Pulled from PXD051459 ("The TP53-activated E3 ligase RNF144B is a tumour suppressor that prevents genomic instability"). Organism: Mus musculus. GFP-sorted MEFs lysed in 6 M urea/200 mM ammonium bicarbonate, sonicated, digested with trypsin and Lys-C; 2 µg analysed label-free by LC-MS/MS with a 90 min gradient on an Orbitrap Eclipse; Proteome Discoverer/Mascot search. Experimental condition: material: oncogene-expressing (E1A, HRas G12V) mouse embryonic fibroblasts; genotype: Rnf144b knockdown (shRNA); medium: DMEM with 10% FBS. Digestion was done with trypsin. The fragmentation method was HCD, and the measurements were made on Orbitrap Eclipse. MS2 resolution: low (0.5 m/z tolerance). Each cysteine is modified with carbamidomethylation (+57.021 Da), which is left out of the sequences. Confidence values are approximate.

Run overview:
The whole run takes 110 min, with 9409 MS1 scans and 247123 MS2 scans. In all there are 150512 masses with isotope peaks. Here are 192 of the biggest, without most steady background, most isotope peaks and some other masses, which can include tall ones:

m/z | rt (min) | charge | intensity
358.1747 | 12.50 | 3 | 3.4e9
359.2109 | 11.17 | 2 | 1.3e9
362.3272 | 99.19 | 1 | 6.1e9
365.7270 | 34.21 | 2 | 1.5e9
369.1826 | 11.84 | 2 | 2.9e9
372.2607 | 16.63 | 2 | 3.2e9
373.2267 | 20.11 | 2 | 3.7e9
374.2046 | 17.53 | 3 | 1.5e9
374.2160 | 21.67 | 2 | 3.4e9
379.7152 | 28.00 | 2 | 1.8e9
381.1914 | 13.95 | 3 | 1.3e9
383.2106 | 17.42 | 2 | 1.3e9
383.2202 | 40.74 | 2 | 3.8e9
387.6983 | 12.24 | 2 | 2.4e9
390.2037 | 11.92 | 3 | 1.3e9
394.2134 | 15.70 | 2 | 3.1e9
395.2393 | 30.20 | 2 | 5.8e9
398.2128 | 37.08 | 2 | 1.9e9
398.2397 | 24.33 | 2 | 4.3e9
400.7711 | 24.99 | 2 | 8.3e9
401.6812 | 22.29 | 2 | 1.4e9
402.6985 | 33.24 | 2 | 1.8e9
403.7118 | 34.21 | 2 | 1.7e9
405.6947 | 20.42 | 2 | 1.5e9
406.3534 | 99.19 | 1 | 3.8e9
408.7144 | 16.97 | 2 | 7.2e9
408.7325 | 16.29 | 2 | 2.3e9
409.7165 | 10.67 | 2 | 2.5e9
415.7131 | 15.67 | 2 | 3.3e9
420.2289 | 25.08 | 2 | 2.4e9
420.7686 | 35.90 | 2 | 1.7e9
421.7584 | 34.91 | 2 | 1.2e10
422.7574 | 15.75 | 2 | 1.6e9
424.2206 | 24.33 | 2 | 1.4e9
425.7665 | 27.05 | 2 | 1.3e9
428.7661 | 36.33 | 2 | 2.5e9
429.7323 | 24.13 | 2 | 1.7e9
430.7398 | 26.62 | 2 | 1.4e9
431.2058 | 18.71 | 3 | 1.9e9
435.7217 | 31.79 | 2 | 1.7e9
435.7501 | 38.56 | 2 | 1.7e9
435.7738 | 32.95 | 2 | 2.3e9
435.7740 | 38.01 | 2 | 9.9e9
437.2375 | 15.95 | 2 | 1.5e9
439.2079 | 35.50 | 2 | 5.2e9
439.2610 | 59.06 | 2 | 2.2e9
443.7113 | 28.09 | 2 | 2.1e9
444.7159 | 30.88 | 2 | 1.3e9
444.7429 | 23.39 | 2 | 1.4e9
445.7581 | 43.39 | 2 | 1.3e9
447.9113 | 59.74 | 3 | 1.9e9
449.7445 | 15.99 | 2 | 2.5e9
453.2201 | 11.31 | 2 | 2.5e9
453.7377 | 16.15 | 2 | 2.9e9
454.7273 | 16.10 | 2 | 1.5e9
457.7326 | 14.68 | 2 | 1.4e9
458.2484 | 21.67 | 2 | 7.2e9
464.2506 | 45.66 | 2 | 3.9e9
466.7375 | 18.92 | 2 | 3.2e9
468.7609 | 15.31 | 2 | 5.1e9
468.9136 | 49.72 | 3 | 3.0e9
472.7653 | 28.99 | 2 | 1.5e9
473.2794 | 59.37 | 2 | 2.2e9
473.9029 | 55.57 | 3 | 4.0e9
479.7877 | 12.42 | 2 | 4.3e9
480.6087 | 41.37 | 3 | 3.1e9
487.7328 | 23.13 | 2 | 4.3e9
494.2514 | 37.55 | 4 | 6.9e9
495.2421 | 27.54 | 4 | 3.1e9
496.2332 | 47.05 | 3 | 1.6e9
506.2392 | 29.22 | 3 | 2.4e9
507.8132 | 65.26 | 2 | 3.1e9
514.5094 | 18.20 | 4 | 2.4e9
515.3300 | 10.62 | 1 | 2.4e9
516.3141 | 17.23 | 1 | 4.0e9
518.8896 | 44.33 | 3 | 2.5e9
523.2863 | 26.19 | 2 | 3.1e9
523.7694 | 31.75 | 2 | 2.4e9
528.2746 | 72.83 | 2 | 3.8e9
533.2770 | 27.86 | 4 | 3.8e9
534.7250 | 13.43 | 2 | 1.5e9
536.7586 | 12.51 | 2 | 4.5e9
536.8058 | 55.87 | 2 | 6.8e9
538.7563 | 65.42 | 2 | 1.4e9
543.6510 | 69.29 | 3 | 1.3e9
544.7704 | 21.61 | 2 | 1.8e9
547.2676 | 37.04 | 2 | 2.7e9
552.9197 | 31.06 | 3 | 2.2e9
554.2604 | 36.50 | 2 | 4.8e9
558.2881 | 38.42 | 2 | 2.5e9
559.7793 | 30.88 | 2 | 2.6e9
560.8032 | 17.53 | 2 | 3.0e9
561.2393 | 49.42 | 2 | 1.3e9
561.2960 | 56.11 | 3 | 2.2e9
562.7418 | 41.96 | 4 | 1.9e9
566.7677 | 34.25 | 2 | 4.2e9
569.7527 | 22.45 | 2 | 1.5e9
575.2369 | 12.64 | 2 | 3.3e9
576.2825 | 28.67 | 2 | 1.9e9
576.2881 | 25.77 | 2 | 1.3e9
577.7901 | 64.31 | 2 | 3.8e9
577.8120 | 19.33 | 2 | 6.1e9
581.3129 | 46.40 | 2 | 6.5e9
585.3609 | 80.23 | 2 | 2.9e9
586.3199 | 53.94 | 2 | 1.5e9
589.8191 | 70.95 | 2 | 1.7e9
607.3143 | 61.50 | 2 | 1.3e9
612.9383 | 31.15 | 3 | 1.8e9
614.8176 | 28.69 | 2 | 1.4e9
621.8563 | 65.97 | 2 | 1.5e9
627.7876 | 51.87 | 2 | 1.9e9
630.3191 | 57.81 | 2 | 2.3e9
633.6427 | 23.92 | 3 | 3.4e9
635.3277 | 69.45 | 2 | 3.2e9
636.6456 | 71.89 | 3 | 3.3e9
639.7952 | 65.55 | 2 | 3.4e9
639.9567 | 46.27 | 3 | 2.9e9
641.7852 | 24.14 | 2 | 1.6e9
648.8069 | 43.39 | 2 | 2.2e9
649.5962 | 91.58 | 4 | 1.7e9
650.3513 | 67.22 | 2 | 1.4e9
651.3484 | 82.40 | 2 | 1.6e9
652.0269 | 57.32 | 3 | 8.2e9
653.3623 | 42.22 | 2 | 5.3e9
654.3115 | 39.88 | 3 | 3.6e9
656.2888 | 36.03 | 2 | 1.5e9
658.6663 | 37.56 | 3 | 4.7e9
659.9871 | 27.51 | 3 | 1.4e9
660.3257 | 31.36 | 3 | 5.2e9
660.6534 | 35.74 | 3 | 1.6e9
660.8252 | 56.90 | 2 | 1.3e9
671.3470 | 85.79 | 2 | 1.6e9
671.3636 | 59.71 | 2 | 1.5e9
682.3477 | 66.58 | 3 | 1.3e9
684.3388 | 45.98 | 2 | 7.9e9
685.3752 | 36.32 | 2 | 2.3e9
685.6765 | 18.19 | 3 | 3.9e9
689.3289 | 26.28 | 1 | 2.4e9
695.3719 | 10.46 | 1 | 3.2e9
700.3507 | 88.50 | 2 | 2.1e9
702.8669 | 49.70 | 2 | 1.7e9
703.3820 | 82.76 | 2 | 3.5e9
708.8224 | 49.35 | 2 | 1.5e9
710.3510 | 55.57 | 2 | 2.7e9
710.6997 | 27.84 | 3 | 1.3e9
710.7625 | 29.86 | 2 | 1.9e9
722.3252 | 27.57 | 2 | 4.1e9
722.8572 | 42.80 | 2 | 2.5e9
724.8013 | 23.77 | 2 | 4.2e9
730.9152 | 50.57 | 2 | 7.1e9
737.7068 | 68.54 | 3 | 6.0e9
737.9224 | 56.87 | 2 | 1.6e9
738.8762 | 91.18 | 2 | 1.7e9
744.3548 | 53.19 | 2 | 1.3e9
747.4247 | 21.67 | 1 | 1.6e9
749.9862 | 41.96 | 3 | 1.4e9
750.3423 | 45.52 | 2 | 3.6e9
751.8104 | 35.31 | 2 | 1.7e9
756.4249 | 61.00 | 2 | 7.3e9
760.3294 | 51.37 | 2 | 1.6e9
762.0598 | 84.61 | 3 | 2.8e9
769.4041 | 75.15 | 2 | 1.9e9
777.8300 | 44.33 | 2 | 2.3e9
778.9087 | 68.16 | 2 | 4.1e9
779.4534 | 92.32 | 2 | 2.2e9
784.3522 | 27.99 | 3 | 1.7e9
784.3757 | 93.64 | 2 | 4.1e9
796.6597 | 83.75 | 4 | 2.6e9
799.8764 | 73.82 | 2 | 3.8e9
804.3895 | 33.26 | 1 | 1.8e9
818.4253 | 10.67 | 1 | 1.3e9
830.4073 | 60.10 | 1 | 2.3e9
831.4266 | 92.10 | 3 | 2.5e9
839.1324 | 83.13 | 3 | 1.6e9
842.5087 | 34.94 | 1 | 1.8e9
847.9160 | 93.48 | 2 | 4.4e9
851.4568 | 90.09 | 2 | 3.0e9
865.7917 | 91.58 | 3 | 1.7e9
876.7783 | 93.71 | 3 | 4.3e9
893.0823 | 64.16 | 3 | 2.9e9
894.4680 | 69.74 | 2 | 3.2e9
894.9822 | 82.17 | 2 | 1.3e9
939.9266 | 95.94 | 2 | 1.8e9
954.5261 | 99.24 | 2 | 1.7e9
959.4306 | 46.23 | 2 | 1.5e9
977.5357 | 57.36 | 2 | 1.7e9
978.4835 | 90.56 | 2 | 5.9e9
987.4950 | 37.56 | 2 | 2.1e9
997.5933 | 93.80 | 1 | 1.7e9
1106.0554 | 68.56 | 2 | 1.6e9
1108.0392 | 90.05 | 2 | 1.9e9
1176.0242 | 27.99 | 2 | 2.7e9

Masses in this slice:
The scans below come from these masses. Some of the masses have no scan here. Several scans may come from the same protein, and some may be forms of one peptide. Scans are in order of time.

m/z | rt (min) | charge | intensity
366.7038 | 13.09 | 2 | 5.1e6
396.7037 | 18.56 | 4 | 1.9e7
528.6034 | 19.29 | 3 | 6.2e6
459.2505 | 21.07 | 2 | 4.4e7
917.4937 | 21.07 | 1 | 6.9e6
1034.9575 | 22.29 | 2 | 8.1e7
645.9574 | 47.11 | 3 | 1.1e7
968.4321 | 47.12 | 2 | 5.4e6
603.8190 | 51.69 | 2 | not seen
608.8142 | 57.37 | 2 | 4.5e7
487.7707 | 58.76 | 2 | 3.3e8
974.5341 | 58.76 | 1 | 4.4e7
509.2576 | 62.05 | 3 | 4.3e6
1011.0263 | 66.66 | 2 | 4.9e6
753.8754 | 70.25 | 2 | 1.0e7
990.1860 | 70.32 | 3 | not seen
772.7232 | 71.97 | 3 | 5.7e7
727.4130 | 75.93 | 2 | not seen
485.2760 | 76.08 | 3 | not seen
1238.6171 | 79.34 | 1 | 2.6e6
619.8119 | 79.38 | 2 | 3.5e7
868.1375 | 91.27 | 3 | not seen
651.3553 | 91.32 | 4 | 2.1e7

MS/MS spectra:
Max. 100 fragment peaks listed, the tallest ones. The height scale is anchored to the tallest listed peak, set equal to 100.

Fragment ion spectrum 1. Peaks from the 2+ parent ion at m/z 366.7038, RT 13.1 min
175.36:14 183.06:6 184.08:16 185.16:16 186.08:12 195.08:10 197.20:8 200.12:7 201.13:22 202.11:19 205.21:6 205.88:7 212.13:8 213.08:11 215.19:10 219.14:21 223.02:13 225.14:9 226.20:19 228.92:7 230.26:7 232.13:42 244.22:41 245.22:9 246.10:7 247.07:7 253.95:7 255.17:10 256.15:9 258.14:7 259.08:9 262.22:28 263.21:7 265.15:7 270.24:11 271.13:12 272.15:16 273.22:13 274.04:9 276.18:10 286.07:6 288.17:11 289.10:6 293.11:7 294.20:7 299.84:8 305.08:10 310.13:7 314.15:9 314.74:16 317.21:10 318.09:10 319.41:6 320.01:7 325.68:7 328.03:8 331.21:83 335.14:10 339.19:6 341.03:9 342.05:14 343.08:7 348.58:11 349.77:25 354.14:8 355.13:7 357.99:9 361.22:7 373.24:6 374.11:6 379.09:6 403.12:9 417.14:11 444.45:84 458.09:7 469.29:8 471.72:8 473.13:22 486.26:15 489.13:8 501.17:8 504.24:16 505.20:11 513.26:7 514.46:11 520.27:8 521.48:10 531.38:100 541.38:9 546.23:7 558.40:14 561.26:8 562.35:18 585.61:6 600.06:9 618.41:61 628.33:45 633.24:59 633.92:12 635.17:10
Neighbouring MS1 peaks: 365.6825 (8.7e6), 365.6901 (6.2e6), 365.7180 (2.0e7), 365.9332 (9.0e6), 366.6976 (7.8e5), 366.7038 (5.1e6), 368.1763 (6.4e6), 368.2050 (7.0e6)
Annotated peaks: [(175.36, "y1 +R"), (232.13, "y2 +G"), (331.21, "y3 +V"), (444.45, "y4 +L"), (531.38, "y5 +S"), (618.41, "y6 +S"), (501.17, "b5"), (558.40, "b6 +G"), (184.08, "b2-H2O"), (271.13, "b3-H2O"), (272.15, "b3-NH3"), (357.99, "p-H2O^2")]
Possible identities:
1) NSSLVGR [0.99]

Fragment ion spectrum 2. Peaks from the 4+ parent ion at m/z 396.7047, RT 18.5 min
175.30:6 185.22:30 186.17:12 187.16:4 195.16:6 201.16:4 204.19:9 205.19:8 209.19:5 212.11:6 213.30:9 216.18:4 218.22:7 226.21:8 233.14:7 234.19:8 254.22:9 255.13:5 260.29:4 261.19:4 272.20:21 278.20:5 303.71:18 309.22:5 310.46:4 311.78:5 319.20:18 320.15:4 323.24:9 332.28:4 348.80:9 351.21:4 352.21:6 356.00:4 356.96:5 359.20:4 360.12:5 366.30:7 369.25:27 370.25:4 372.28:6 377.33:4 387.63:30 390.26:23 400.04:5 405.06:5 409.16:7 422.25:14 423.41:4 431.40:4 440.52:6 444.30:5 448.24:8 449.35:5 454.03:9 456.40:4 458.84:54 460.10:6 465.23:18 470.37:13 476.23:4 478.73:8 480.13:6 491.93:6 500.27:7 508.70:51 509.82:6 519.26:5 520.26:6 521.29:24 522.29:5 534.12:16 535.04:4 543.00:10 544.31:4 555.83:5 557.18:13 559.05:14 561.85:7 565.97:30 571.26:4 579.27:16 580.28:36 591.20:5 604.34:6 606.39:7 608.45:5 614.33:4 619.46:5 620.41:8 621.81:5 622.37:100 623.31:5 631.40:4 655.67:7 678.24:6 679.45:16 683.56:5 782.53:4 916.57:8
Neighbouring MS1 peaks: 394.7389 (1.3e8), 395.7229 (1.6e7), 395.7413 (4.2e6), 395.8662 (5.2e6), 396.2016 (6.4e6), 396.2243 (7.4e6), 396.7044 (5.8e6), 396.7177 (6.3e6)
Annotated peaks: [(272.20, "y2 +PR"), (369.25, "y3 +P"), (185.22, "y3^2"), (557.18, "y5 +GM"), (614.33, "y6 +G"), (465.23, "y8^2 +MR[Dimethyl]"), (508.70, "y9^2 +S"), (565.97, "y10^2 +N"), (226.21, "b2 +KP"), (323.24, "b3 +P"), (543.00, "b10^2"), (254.22, "y2-H2O"), (622.37, "y11-H2O^2"), (370.25, "y3+i")]
Possible identities:
1) KPPMNSMR[Dimethyl]GGMPPR [0.90]

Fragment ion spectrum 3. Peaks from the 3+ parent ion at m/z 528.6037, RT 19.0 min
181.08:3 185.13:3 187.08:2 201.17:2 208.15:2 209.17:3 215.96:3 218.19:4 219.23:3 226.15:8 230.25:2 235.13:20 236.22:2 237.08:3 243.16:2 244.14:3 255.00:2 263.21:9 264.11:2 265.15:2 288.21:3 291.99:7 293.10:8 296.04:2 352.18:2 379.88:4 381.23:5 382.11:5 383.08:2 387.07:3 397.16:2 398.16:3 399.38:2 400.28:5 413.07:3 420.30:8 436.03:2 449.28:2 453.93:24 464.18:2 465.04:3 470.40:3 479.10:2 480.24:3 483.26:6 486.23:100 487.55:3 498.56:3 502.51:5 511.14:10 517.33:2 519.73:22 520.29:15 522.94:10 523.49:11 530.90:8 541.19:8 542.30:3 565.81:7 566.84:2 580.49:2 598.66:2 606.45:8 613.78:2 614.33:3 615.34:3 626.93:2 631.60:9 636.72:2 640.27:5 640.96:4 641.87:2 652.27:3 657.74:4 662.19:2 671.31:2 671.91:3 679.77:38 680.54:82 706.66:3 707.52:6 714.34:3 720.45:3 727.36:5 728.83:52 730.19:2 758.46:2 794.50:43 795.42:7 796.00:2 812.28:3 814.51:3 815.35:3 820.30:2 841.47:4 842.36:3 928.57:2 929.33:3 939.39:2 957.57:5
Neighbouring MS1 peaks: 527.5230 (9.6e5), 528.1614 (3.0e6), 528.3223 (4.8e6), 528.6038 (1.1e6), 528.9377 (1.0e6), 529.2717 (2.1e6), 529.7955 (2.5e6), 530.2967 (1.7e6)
Annotated peaks: [(614.33, "y6"), (631.60, "y11^2"), (679.77, "y12^2 +P"), (453.93, "y12^3"), (728.83, "y13^2 +P"), (226.15, "b2 +KP"), (486.23, "b8^2 or y13^3"), (522.94, "p-H2O^3")]
Possible identities:
1) KPPMNSMR[Dimethyl]GGMPPR [0.80]

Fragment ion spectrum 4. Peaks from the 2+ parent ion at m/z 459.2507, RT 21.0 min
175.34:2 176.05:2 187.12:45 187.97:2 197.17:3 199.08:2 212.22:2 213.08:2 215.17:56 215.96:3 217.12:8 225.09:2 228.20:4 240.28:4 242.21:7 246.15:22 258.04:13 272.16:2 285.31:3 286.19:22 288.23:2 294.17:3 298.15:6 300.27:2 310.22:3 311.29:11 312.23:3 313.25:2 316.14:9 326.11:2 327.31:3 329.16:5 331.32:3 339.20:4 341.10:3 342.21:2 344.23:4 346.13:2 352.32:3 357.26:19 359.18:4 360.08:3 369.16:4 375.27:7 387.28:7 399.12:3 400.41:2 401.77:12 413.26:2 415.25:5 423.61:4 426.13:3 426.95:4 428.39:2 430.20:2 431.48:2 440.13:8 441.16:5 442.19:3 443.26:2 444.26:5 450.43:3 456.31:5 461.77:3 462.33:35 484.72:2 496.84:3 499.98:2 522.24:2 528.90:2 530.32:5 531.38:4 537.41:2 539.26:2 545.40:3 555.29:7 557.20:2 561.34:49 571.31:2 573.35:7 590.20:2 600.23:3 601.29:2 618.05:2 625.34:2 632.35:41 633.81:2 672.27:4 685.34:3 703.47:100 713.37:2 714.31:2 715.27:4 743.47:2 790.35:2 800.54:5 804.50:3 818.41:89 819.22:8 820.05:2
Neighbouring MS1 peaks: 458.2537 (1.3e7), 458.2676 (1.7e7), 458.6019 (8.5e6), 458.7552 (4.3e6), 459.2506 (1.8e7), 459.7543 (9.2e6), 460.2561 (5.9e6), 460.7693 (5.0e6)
Annotated peaks: [(246.15, "y2 +VK"), (375.27, "y3 +E"), (462.33, "y4 +S"), (561.34, "y5 +V"), (632.35, "y6 +A"), (703.47, "y7 +A"), (818.41, "y8 +D"), (215.17, "b2 +VD"), (286.19, "b3 +A"), (357.26, "b4 +A"), (456.31, "b5 +V"), (672.27, "b7 +SE"), (228.20, "y2-H2O"), (444.26, "y4-H2O"), (197.17, "b2-H2O"), (339.20, "b4-H2O"), (187.12, "a2"), (258.04, "a3"), (819.22, "y8+i")]
Possible identities:
1) VDAAVSEVK [0.99]

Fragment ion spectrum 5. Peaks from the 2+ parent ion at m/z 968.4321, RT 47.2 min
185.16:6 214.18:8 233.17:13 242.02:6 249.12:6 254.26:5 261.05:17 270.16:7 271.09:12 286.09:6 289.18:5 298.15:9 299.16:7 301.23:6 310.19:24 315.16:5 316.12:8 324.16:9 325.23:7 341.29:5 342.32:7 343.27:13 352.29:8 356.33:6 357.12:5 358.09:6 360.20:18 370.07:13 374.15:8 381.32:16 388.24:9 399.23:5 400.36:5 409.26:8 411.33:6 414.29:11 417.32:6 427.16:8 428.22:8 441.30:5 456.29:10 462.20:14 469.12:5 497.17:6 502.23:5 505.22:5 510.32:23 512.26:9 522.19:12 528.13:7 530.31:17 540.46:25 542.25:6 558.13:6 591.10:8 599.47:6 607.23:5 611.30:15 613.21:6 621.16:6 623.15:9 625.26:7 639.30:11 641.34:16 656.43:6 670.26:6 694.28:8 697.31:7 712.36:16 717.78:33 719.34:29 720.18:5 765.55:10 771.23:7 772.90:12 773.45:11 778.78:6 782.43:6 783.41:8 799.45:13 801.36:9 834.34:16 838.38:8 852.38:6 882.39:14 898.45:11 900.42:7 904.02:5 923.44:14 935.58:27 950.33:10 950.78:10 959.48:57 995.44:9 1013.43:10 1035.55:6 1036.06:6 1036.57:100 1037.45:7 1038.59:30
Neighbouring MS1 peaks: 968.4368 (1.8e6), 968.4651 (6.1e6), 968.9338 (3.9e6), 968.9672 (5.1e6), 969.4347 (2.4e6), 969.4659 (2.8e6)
Annotated peaks: [(310.19, "y2 +YK"), (381.32, "y3 +A"), (510.32, "y4 +E"), (625.26, "y5 +D"), (852.38, "y7 +NI"), (923.44, "y8 +A"), (1038.59, "y9 +D"), (717.78, "y12^2 +HCV"), (261.05, "b2 +EM"), (374.15, "b3 +I"), (502.23, "b4 +Q"), (639.30, "b5 +H"), (799.45, "b6 +C"), (898.45, "b7 +V"), (1013.43, "b8 +D"), (607.23, "y5-H2O"), (356.33, "b3-H2O"), (782.43, "b6-NH3"), (995.44, "b8-H2O"), (233.17, "a2"), (611.30, "a5"), (959.48, "p-H2O^2")]
Possible identities:
1) EMIQHCVDANIDEAYK [0.99]

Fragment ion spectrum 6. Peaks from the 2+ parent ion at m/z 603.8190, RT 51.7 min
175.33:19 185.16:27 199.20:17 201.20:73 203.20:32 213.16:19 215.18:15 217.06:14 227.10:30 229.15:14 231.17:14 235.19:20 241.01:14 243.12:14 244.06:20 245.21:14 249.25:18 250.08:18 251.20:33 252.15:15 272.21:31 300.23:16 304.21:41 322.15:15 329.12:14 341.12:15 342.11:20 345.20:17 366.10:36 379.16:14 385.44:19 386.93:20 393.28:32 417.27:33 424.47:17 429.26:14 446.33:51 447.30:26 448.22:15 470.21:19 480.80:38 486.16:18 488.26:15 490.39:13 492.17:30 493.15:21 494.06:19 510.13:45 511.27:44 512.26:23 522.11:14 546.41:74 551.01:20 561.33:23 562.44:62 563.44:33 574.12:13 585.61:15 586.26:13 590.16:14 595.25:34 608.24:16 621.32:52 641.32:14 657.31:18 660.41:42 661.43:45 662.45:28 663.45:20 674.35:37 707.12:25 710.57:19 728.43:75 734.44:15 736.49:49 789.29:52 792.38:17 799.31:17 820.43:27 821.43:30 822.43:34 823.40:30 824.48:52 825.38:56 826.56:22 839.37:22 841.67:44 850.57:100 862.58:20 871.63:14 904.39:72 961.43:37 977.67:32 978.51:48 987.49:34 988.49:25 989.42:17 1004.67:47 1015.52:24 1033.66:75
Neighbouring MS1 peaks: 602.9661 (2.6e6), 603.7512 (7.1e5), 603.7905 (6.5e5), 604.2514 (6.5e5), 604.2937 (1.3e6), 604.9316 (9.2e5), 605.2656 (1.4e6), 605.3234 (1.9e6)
Annotated peaks: [(272.21, "y2 +PR"), (385.44, "y3 +L"), (728.43, "y6 +NQT"), (841.67, "y7 +L"), (1004.67, "y8 +Y"), (203.20, "b2 +MA"), (366.10, "b3 +Y"), (822.43, "b7"), (185.16, "b2-H2O"), (1015.52, "b9-NH3"), (175.33, "y1 or a2"), (595.25, "p-H2O^2")]
Possible identities:
1) MAYLNQTLPR [0.98]

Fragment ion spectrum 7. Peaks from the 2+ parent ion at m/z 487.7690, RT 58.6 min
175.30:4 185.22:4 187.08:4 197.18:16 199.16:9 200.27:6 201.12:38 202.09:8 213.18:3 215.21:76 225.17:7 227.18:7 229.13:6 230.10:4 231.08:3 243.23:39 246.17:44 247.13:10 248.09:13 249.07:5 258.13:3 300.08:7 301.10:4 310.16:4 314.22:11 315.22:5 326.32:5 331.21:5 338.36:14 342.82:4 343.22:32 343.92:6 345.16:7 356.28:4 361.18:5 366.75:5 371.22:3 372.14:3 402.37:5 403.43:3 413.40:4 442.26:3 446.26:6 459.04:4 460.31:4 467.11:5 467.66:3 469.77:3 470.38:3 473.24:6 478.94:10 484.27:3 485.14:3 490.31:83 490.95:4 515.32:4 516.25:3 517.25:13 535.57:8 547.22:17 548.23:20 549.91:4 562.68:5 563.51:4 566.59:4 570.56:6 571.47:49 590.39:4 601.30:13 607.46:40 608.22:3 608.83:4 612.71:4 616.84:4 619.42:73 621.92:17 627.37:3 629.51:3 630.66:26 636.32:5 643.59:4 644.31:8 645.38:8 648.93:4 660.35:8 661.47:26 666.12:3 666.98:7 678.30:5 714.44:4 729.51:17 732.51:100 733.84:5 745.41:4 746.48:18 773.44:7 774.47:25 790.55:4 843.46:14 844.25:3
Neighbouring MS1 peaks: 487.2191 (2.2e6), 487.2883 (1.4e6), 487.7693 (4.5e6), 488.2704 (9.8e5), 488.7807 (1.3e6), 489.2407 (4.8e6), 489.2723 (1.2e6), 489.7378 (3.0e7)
Annotated peaks: [(175.30, "y1 +R"), (246.17, "y2 +A"), (343.22, "y3 +P"), (490.31, "y4 +F"), (619.42, "y5 +E"), (732.51, "y6 +L"), (243.23, "b2 +EI"), (356.28, "b3 +L"), (729.51, "b6 +EFP"), (601.30, "y5-H2O"), (714.44, "y6-H2O"), (225.17, "b2-H2O"), (338.36, "b3-H2O"), (215.21, "a2"), (478.94, "p-H2O^2")]
Possible identities:
1) EILEFPAR [0.85]

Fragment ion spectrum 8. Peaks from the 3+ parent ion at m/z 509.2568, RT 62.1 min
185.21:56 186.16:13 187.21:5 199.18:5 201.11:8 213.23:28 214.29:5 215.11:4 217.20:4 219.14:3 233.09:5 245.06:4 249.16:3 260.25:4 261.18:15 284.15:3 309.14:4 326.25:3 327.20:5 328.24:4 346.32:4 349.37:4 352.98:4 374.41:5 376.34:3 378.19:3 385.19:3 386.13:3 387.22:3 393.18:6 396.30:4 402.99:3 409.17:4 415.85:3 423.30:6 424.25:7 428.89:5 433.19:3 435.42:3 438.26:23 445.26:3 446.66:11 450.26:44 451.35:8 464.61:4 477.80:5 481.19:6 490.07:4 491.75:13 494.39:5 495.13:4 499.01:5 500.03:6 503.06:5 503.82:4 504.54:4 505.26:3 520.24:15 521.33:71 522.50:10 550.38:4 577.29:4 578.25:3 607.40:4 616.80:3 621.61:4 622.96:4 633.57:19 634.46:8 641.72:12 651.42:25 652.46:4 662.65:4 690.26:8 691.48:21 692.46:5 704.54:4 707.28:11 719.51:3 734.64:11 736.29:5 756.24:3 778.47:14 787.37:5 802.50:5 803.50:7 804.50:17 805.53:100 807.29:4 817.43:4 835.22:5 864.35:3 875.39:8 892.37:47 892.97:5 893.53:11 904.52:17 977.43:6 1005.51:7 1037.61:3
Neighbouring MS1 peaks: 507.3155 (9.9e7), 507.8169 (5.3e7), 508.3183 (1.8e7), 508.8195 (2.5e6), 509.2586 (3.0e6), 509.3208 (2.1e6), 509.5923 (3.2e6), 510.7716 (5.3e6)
Annotated peaks: [(393.18, "y3 +AFR"), (450.26, "y4 +G"), (521.33, "y5 +A"), (261.18, "y5^2"), (691.48, "y7 +GI"), (778.47, "y8 +S"), (550.38, "b4"), (651.42, "b5 +T"), (892.37, "b8 +PSG"), (446.66, "b8^2"), (1005.51, "b9 +I"), (385.19, "b3-H2O"), (875.39, "y9 or b8-NH3"), (451.35, "y4+i"), (522.50, "y5+i"), (652.46, "b5+i"), (692.46, "y7+i")]
Possible identities:
1) MRDFTPSGIAGAFR [0.99]

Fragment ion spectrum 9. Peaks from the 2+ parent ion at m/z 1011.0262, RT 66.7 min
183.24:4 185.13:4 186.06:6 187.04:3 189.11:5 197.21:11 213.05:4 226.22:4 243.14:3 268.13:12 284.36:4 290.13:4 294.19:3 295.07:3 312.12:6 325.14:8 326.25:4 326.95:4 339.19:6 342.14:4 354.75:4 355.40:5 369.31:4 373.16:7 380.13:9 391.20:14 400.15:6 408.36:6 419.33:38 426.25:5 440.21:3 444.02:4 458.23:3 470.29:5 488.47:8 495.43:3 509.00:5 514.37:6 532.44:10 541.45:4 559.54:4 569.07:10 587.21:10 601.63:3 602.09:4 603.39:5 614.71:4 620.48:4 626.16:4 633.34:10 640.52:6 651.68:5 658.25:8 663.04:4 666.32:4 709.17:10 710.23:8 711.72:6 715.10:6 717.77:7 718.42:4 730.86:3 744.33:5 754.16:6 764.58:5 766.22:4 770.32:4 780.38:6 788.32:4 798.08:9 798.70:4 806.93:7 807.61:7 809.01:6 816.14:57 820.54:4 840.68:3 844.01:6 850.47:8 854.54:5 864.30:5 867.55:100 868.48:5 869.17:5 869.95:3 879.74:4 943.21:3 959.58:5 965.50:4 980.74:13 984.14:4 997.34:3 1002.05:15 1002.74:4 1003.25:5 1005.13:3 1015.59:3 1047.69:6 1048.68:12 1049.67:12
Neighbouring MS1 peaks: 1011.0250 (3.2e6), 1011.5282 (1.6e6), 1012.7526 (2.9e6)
Annotated peaks: [(419.33, "y3 +PFR"), (532.44, "y4 +L"), (633.34, "y5 +T"), (867.55, "y7 +PH"), (980.74, "y8 +I"), (816.14, "y15^2"), (189.11, "b2 +TS"), (391.20, "b4 +SD"), (488.47, "b5 +P"), (587.21, "b6 +V"), (658.25, "b7 +A"), (709.17, "y13-H2O^2"), (373.16, "b4-H2O"), (470.29, "b5-H2O"), (1002.05, "p-H2O^2"), (868.48, "y7+i")]
Possible identities:
1) TSSDPVAGTPQIPHTLPFR [0.99]

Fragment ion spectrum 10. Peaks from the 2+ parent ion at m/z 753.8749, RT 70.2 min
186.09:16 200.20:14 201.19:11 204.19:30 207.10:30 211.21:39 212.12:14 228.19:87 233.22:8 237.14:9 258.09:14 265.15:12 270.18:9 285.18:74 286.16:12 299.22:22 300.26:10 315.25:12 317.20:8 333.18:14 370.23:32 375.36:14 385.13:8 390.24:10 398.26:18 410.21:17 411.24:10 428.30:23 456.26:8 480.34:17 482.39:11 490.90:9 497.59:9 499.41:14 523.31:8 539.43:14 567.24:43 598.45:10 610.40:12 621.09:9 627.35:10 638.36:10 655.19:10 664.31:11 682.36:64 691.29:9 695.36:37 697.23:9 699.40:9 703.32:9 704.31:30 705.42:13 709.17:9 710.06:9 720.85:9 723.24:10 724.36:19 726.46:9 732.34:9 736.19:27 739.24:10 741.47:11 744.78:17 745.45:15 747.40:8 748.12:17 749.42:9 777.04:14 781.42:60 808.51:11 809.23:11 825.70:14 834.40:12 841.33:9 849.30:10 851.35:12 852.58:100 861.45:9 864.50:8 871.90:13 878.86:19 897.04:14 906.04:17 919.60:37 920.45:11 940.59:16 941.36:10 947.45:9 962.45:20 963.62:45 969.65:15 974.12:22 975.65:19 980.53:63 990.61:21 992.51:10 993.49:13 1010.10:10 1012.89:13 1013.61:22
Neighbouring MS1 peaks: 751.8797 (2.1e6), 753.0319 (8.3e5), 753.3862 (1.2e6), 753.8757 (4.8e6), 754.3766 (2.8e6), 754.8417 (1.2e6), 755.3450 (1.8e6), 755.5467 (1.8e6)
Annotated peaks: [(204.19, "y2 +GK"), (333.18, "y3 +E"), (480.34, "y4 +F"), (567.24, "y5 +S"), (682.36, "y6 +D"), (781.42, "y7 +V"), (852.58, "y8 +A"), (980.53, "y9 +Q"), (228.19, "b2 +VQ"), (285.18, "b3 +G"), (398.26, "b4 +L"), (726.46, "b7 +EQA"), (940.59, "b9 +VD"), (315.25, "y3-H2O"), (664.31, "y6-H2O"), (834.40, "y8-H2O"), (211.21, "b2-NH3"), (638.36, "b6-NH3"), (808.51, "b8-NH3"), (200.20, "a2"), (627.35, "a6")]
Possible identities:
1) VQGLEQAVDSFEGK [0.99]

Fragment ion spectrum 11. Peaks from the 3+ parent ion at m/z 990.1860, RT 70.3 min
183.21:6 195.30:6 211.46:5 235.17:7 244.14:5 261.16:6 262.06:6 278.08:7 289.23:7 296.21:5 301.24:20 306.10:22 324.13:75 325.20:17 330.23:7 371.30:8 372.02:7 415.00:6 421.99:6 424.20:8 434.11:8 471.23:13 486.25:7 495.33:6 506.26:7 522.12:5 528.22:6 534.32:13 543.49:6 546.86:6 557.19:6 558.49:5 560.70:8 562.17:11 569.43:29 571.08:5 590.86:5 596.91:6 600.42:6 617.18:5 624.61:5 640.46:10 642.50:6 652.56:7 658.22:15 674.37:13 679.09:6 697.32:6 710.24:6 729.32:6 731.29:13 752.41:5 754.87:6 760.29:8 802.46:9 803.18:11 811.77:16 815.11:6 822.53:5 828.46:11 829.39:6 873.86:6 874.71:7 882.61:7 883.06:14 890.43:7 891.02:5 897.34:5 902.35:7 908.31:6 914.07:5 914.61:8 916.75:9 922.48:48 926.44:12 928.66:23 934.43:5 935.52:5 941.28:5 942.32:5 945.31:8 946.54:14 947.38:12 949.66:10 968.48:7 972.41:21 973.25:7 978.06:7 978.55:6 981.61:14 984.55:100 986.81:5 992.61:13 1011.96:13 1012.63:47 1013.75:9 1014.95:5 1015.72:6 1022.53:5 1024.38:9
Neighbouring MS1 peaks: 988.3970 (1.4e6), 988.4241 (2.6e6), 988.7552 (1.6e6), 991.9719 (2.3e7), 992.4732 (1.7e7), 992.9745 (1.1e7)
Annotated peaks: [(289.23, "y2 +NR"), (562.17, "y5 +GSE"), (828.46, "y7 +HE"), (471.23, "y8^2 +L"), (569.43, "y10^2 +PV"), (731.29, "y13^2 +IPI"), (1024.38, "y18^2"), (324.13, "b3 +EGH"), (534.32, "b5 +PI"), (697.32, "b6 +Y"), (922.48, "b8 +PQ"), (811.77, "b14^2"), (916.75, "b16^2 +PI"), (760.29, "b20^3"), (306.10, "b3-H2O"), (802.46, "b14-H2O^2"), (674.37, "y12^2 or y6-NH3"), (984.55, "p-H2O^3"), (829.39, "y7+i")]
Possible identities:
1) EGHPIYPQLRPGYIPIPVLHEGSENR [0.90]

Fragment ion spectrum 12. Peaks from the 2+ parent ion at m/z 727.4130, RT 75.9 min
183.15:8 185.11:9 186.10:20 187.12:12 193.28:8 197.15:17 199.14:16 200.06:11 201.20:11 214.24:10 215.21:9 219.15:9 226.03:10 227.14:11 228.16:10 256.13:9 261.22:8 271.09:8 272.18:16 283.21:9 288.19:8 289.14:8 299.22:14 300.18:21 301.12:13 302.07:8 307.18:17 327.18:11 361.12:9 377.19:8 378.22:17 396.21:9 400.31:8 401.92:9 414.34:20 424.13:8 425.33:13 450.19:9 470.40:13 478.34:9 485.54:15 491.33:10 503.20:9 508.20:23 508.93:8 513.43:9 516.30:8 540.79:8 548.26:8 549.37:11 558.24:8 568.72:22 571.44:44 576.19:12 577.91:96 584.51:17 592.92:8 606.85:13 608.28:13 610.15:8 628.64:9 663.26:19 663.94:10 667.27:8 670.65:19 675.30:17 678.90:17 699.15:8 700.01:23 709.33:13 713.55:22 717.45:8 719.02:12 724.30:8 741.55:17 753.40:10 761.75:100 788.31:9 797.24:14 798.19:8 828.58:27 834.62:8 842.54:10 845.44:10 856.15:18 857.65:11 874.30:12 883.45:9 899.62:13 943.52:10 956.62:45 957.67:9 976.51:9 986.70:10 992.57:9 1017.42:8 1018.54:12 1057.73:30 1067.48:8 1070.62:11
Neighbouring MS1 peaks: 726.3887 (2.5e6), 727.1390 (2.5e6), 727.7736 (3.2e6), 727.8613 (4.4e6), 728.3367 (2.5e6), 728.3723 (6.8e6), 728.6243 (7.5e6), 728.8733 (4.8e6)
Annotated peaks: [(571.44, "y5"), (741.55, "y7 +AV"), (828.58, "y8 +S"), (899.62, "y9 +A"), (956.62, "y10 +G"), (1057.73, "y11 +T"), (577.91, "y12^2 +P"), (300.18, "b2 +LW"), (883.45, "b9"), (272.18, "a2"), (470.40, "a4"), (957.67, "y10+i")]
Possible identities:
1) LWPTGASAVPLVSR [0.99]

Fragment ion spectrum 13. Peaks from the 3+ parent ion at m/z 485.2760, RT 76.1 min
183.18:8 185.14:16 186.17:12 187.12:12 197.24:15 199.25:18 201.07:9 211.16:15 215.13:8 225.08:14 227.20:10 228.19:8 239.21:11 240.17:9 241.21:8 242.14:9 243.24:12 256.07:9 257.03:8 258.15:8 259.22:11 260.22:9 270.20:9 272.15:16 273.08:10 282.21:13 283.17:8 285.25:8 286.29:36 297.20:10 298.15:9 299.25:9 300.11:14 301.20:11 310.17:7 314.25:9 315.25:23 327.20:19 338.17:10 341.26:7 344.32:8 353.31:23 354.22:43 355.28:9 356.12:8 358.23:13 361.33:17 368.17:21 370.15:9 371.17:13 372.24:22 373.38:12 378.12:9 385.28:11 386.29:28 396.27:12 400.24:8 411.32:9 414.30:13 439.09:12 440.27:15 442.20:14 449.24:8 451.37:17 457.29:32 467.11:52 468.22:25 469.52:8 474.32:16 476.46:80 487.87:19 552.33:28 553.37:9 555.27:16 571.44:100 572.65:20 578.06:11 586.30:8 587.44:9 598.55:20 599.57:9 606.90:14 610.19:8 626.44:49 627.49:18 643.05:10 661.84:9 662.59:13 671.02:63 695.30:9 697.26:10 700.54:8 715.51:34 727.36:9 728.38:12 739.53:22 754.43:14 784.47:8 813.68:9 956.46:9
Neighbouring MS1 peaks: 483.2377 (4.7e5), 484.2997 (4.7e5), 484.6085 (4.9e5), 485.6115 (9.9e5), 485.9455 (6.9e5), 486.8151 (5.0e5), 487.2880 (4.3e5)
Same neutral mass as scan 12, at another charge and at about the same time. The peaks in common include scan 12's b2, y5 and y12^2.
Annotated peaks: [(361.33, "y3 +VSR"), (474.32, "y4 +L"), (571.44, "y5 +P"), (286.29, "y5^2"), (578.06, "y12^2"), (671.02, "y13^2 +W"), (300.11, "b2 +LW"), (555.27, "b5 +PTG"), (626.44, "b6 +A"), (784.47, "b8 +SA"), (627.49, "b6+i")]
Possible identities:
1) LWPTGASAVPLVSR [0.99]

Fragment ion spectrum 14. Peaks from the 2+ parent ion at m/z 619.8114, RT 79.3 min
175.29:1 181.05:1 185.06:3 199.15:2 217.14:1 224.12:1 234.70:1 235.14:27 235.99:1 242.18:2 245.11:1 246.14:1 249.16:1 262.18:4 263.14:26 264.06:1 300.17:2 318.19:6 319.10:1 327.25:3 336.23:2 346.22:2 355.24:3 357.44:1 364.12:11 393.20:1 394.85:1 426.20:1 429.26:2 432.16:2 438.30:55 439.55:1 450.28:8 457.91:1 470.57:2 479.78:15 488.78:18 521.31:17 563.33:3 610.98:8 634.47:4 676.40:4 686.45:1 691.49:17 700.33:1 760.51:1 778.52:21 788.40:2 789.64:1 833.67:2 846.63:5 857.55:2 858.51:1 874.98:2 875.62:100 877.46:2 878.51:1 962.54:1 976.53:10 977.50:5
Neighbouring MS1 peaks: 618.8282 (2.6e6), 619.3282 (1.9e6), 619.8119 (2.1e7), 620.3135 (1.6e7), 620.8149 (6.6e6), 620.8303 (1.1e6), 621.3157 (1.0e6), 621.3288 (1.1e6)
Against scan 8, the neutral mass is about 287.14 Da lighter. The peaks in common include that scan's y4, y5, y7 and y8. Shifted by that mass: that scan's b4 to 263.14 (b2 here), b5 to 364.12 (b3 here).
Annotated peaks: [(450.28, "y4"), (521.31, "y5 +A"), (634.47, "y6 +I"), (691.49, "y7 +G"), (778.52, "y8 +S"), (875.62, "y9 +P"), (438.30, "y9^2"), (976.53, "y10 +T"), (488.78, "y10^2"), (263.14, "b2 +DF"), (364.12, "b3 +T"), (846.63, "b9"), (479.78, "y10-H2O^2"), (346.22, "b3-H2O"), (235.14, "a2"), (610.98, "p-H2O^2"), (977.50, "y10+i")]
Possible identities:
1) DFTPSGIAGAFR [0.99]

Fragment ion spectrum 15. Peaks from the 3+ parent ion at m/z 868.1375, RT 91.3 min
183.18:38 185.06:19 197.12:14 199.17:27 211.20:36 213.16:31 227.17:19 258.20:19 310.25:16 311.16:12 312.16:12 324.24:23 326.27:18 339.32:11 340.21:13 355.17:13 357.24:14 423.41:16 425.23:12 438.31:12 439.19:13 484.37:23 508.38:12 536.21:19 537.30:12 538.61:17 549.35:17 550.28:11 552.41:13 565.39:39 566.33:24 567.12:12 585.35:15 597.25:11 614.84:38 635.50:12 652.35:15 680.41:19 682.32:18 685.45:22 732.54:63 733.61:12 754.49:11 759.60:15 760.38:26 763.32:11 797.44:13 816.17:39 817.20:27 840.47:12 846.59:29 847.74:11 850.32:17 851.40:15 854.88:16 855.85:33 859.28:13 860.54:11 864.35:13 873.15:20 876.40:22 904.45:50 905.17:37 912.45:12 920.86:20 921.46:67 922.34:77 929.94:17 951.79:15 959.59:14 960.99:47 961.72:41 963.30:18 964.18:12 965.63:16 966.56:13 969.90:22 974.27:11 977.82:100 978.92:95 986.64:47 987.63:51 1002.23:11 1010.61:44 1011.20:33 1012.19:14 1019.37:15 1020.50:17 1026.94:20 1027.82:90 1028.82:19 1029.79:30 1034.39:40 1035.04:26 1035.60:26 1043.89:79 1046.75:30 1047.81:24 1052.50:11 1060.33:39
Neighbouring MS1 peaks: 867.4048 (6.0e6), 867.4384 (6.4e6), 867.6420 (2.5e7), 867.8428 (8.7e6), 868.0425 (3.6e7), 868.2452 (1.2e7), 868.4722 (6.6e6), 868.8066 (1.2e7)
Annotated peaks: [(425.23, "y3 +LHR"), (213.16, "y3^2"), (635.50, "y5 +PL"), (732.54, "y6 +P"), (846.59, "y7 +N"), (959.59, "y8 +L"), (1046.75, "y9 +S"), (904.45, "y15^2"), (960.99, "y16^2 +L"), (1010.61, "y17^2 +V"), (1060.33, "y18^2 +V"), (227.17, "b2 +LL"), (355.17, "b3 +Q"), (484.37, "b4 +E"), (682.32, "b6 +VV"), (199.17, "a2"), (733.61, "y6+i"), (847.74, "y7+i"), (1047.81, "y9+i")]
Possible identities:
1) LLQEVVLGMCYLHSLNPPLLHR [0.99]

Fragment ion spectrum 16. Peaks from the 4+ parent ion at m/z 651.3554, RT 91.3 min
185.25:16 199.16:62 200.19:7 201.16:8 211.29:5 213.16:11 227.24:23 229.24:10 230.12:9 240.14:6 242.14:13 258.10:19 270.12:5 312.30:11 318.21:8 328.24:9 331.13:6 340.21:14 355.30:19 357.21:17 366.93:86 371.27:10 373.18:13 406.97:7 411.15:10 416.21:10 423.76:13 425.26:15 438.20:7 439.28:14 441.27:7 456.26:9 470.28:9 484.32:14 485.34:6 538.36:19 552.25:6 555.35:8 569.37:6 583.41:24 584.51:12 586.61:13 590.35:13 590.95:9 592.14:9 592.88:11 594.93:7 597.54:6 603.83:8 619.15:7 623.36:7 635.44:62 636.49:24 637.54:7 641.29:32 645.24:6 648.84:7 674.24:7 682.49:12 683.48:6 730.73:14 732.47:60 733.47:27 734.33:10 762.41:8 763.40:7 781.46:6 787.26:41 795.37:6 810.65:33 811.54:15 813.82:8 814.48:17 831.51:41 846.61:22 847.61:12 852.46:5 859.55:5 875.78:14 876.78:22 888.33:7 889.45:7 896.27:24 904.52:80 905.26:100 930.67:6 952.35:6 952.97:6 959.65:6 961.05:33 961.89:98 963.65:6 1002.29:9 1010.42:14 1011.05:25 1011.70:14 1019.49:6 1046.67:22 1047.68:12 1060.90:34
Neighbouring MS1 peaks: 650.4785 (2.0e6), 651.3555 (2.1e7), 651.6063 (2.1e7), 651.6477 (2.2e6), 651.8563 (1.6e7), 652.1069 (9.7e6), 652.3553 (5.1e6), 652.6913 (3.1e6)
The same neutral mass as scan 15, in a different charge state and at about the same time. Shared peaks include that scan's y3^2, y5, y6, y7, y8, y9, y15^2 and y16^2.
Annotated peaks: [(312.30, "y2 +HR"), (425.26, "y3 +L"), (213.16, "y3^2"), (538.36, "y4 +L"), (635.44, "y5 +P"), (318.21, "y5^2"), (732.47, "y6 +P"), (366.93, "y6^2"), (846.61, "y7 +N"), (423.76, "y7^2"), (959.65, "y8 +L"), (1046.67, "y9 +S"), (648.84, "y11^2 +LH"), (730.73, "y12^2 +Y"), (810.65, "y13^2 +C"), (904.52, "y15^2 +GM"), (961.05, "y16^2 +L"), (641.29, "y16^3"), (227.24, "b2 +LL"), (355.30, "b3 +Q"), (484.32, "b4 +E"), (583.41, "b5 +V"), (682.49, "b6 +V"), (852.46, "b8 +LG"), (199.16, "a2"), (584.51, "b5+i"), (636.49, "y5+i"), (683.48, "b6+i"), (733.47, "y6+i"), (847.61, "y7+i"), (1047.68, "y9+i")]
Possible identities:
1) LLQEVVLGMCYLHSLNPPLLHR [0.99]

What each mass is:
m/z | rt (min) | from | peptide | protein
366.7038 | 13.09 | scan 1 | NSSLVGR | Dock7
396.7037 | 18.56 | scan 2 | KPPMNSMR[Dimethyl]GGMPPR | Ewsr1
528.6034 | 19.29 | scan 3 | KPPMNSMR[Dimethyl]GGMPPR (uncertain) | Ewsr1, if the peptide is right
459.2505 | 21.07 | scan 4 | VDAAVSEVK | Ripk3
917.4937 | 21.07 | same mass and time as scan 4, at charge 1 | VDAAVSEVK | Ripk3
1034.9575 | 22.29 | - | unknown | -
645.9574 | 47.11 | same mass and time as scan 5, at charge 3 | EMIQHCVDANIDEAYK | Rfc2
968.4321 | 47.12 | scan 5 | EMIQHCVDANIDEAYK | Rfc2
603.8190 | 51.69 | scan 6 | MAYLNQTLPR | Ddx11
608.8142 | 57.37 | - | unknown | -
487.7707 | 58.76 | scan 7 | EILEFPAR | Dock7 (or a close relative)
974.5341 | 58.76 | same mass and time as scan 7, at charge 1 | EILEFPAR | Dock7 (or a close relative)
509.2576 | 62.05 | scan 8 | MRDFTPSGIAGAFR | Atp5mf
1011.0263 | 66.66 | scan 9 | TSSDPVAGTPQIPHTLPFR | Ripk3
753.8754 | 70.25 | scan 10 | VQGLEQAVDSFEGK | Bag3
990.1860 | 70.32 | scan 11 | EGHPIYPQLRPGYIPIPVLHEGSENR | Bag3
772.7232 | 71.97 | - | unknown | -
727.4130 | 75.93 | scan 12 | LWPTGASAVPLVSR | Ripk3
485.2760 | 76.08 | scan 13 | LWPTGASAVPLVSR | Ripk3
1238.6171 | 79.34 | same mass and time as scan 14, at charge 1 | DFTPSGIAGAFR | Atp5mf
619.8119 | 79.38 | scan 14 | DFTPSGIAGAFR | Atp5mf
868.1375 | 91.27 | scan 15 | LLQEVVLGMCYLHSLNPPLLHR | Ripk3
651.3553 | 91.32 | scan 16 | LLQEVVLGMCYLHSLNPPLLHR | Ripk3

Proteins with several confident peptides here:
- Scans 1 and 7: 2 peptides of Dedicator of cytokinesis protein 7 (Dock7, Q8R1A4). These scans cover residues 438-444 and 544-551 of its 2130 residues. 1 of the peptides could also come from a close relative.
- Scans 4, 9, 12, 13, 15 and 16: 4 peptides of Receptor-interacting serine/threonine-protein kinase 3 (Ripk3, Q9QZL0). These scans cover residues 6-19, 121-142, 299-307 and 378-396 of its 486 residues.
- Scans 8 and 14: 2 peptides of ATP synthase F(0) complex subunit f, mitochondrial (Atp5mf, P56135). These scans cover residues 26-39 of its 88 residues.
- Scans 10 and 11: 2 peptides of BAG family molecular chaperone regulator 3 (Bag3, Q9JLV1). These scans cover residues 83-108 and 437-450 of its 577 residues.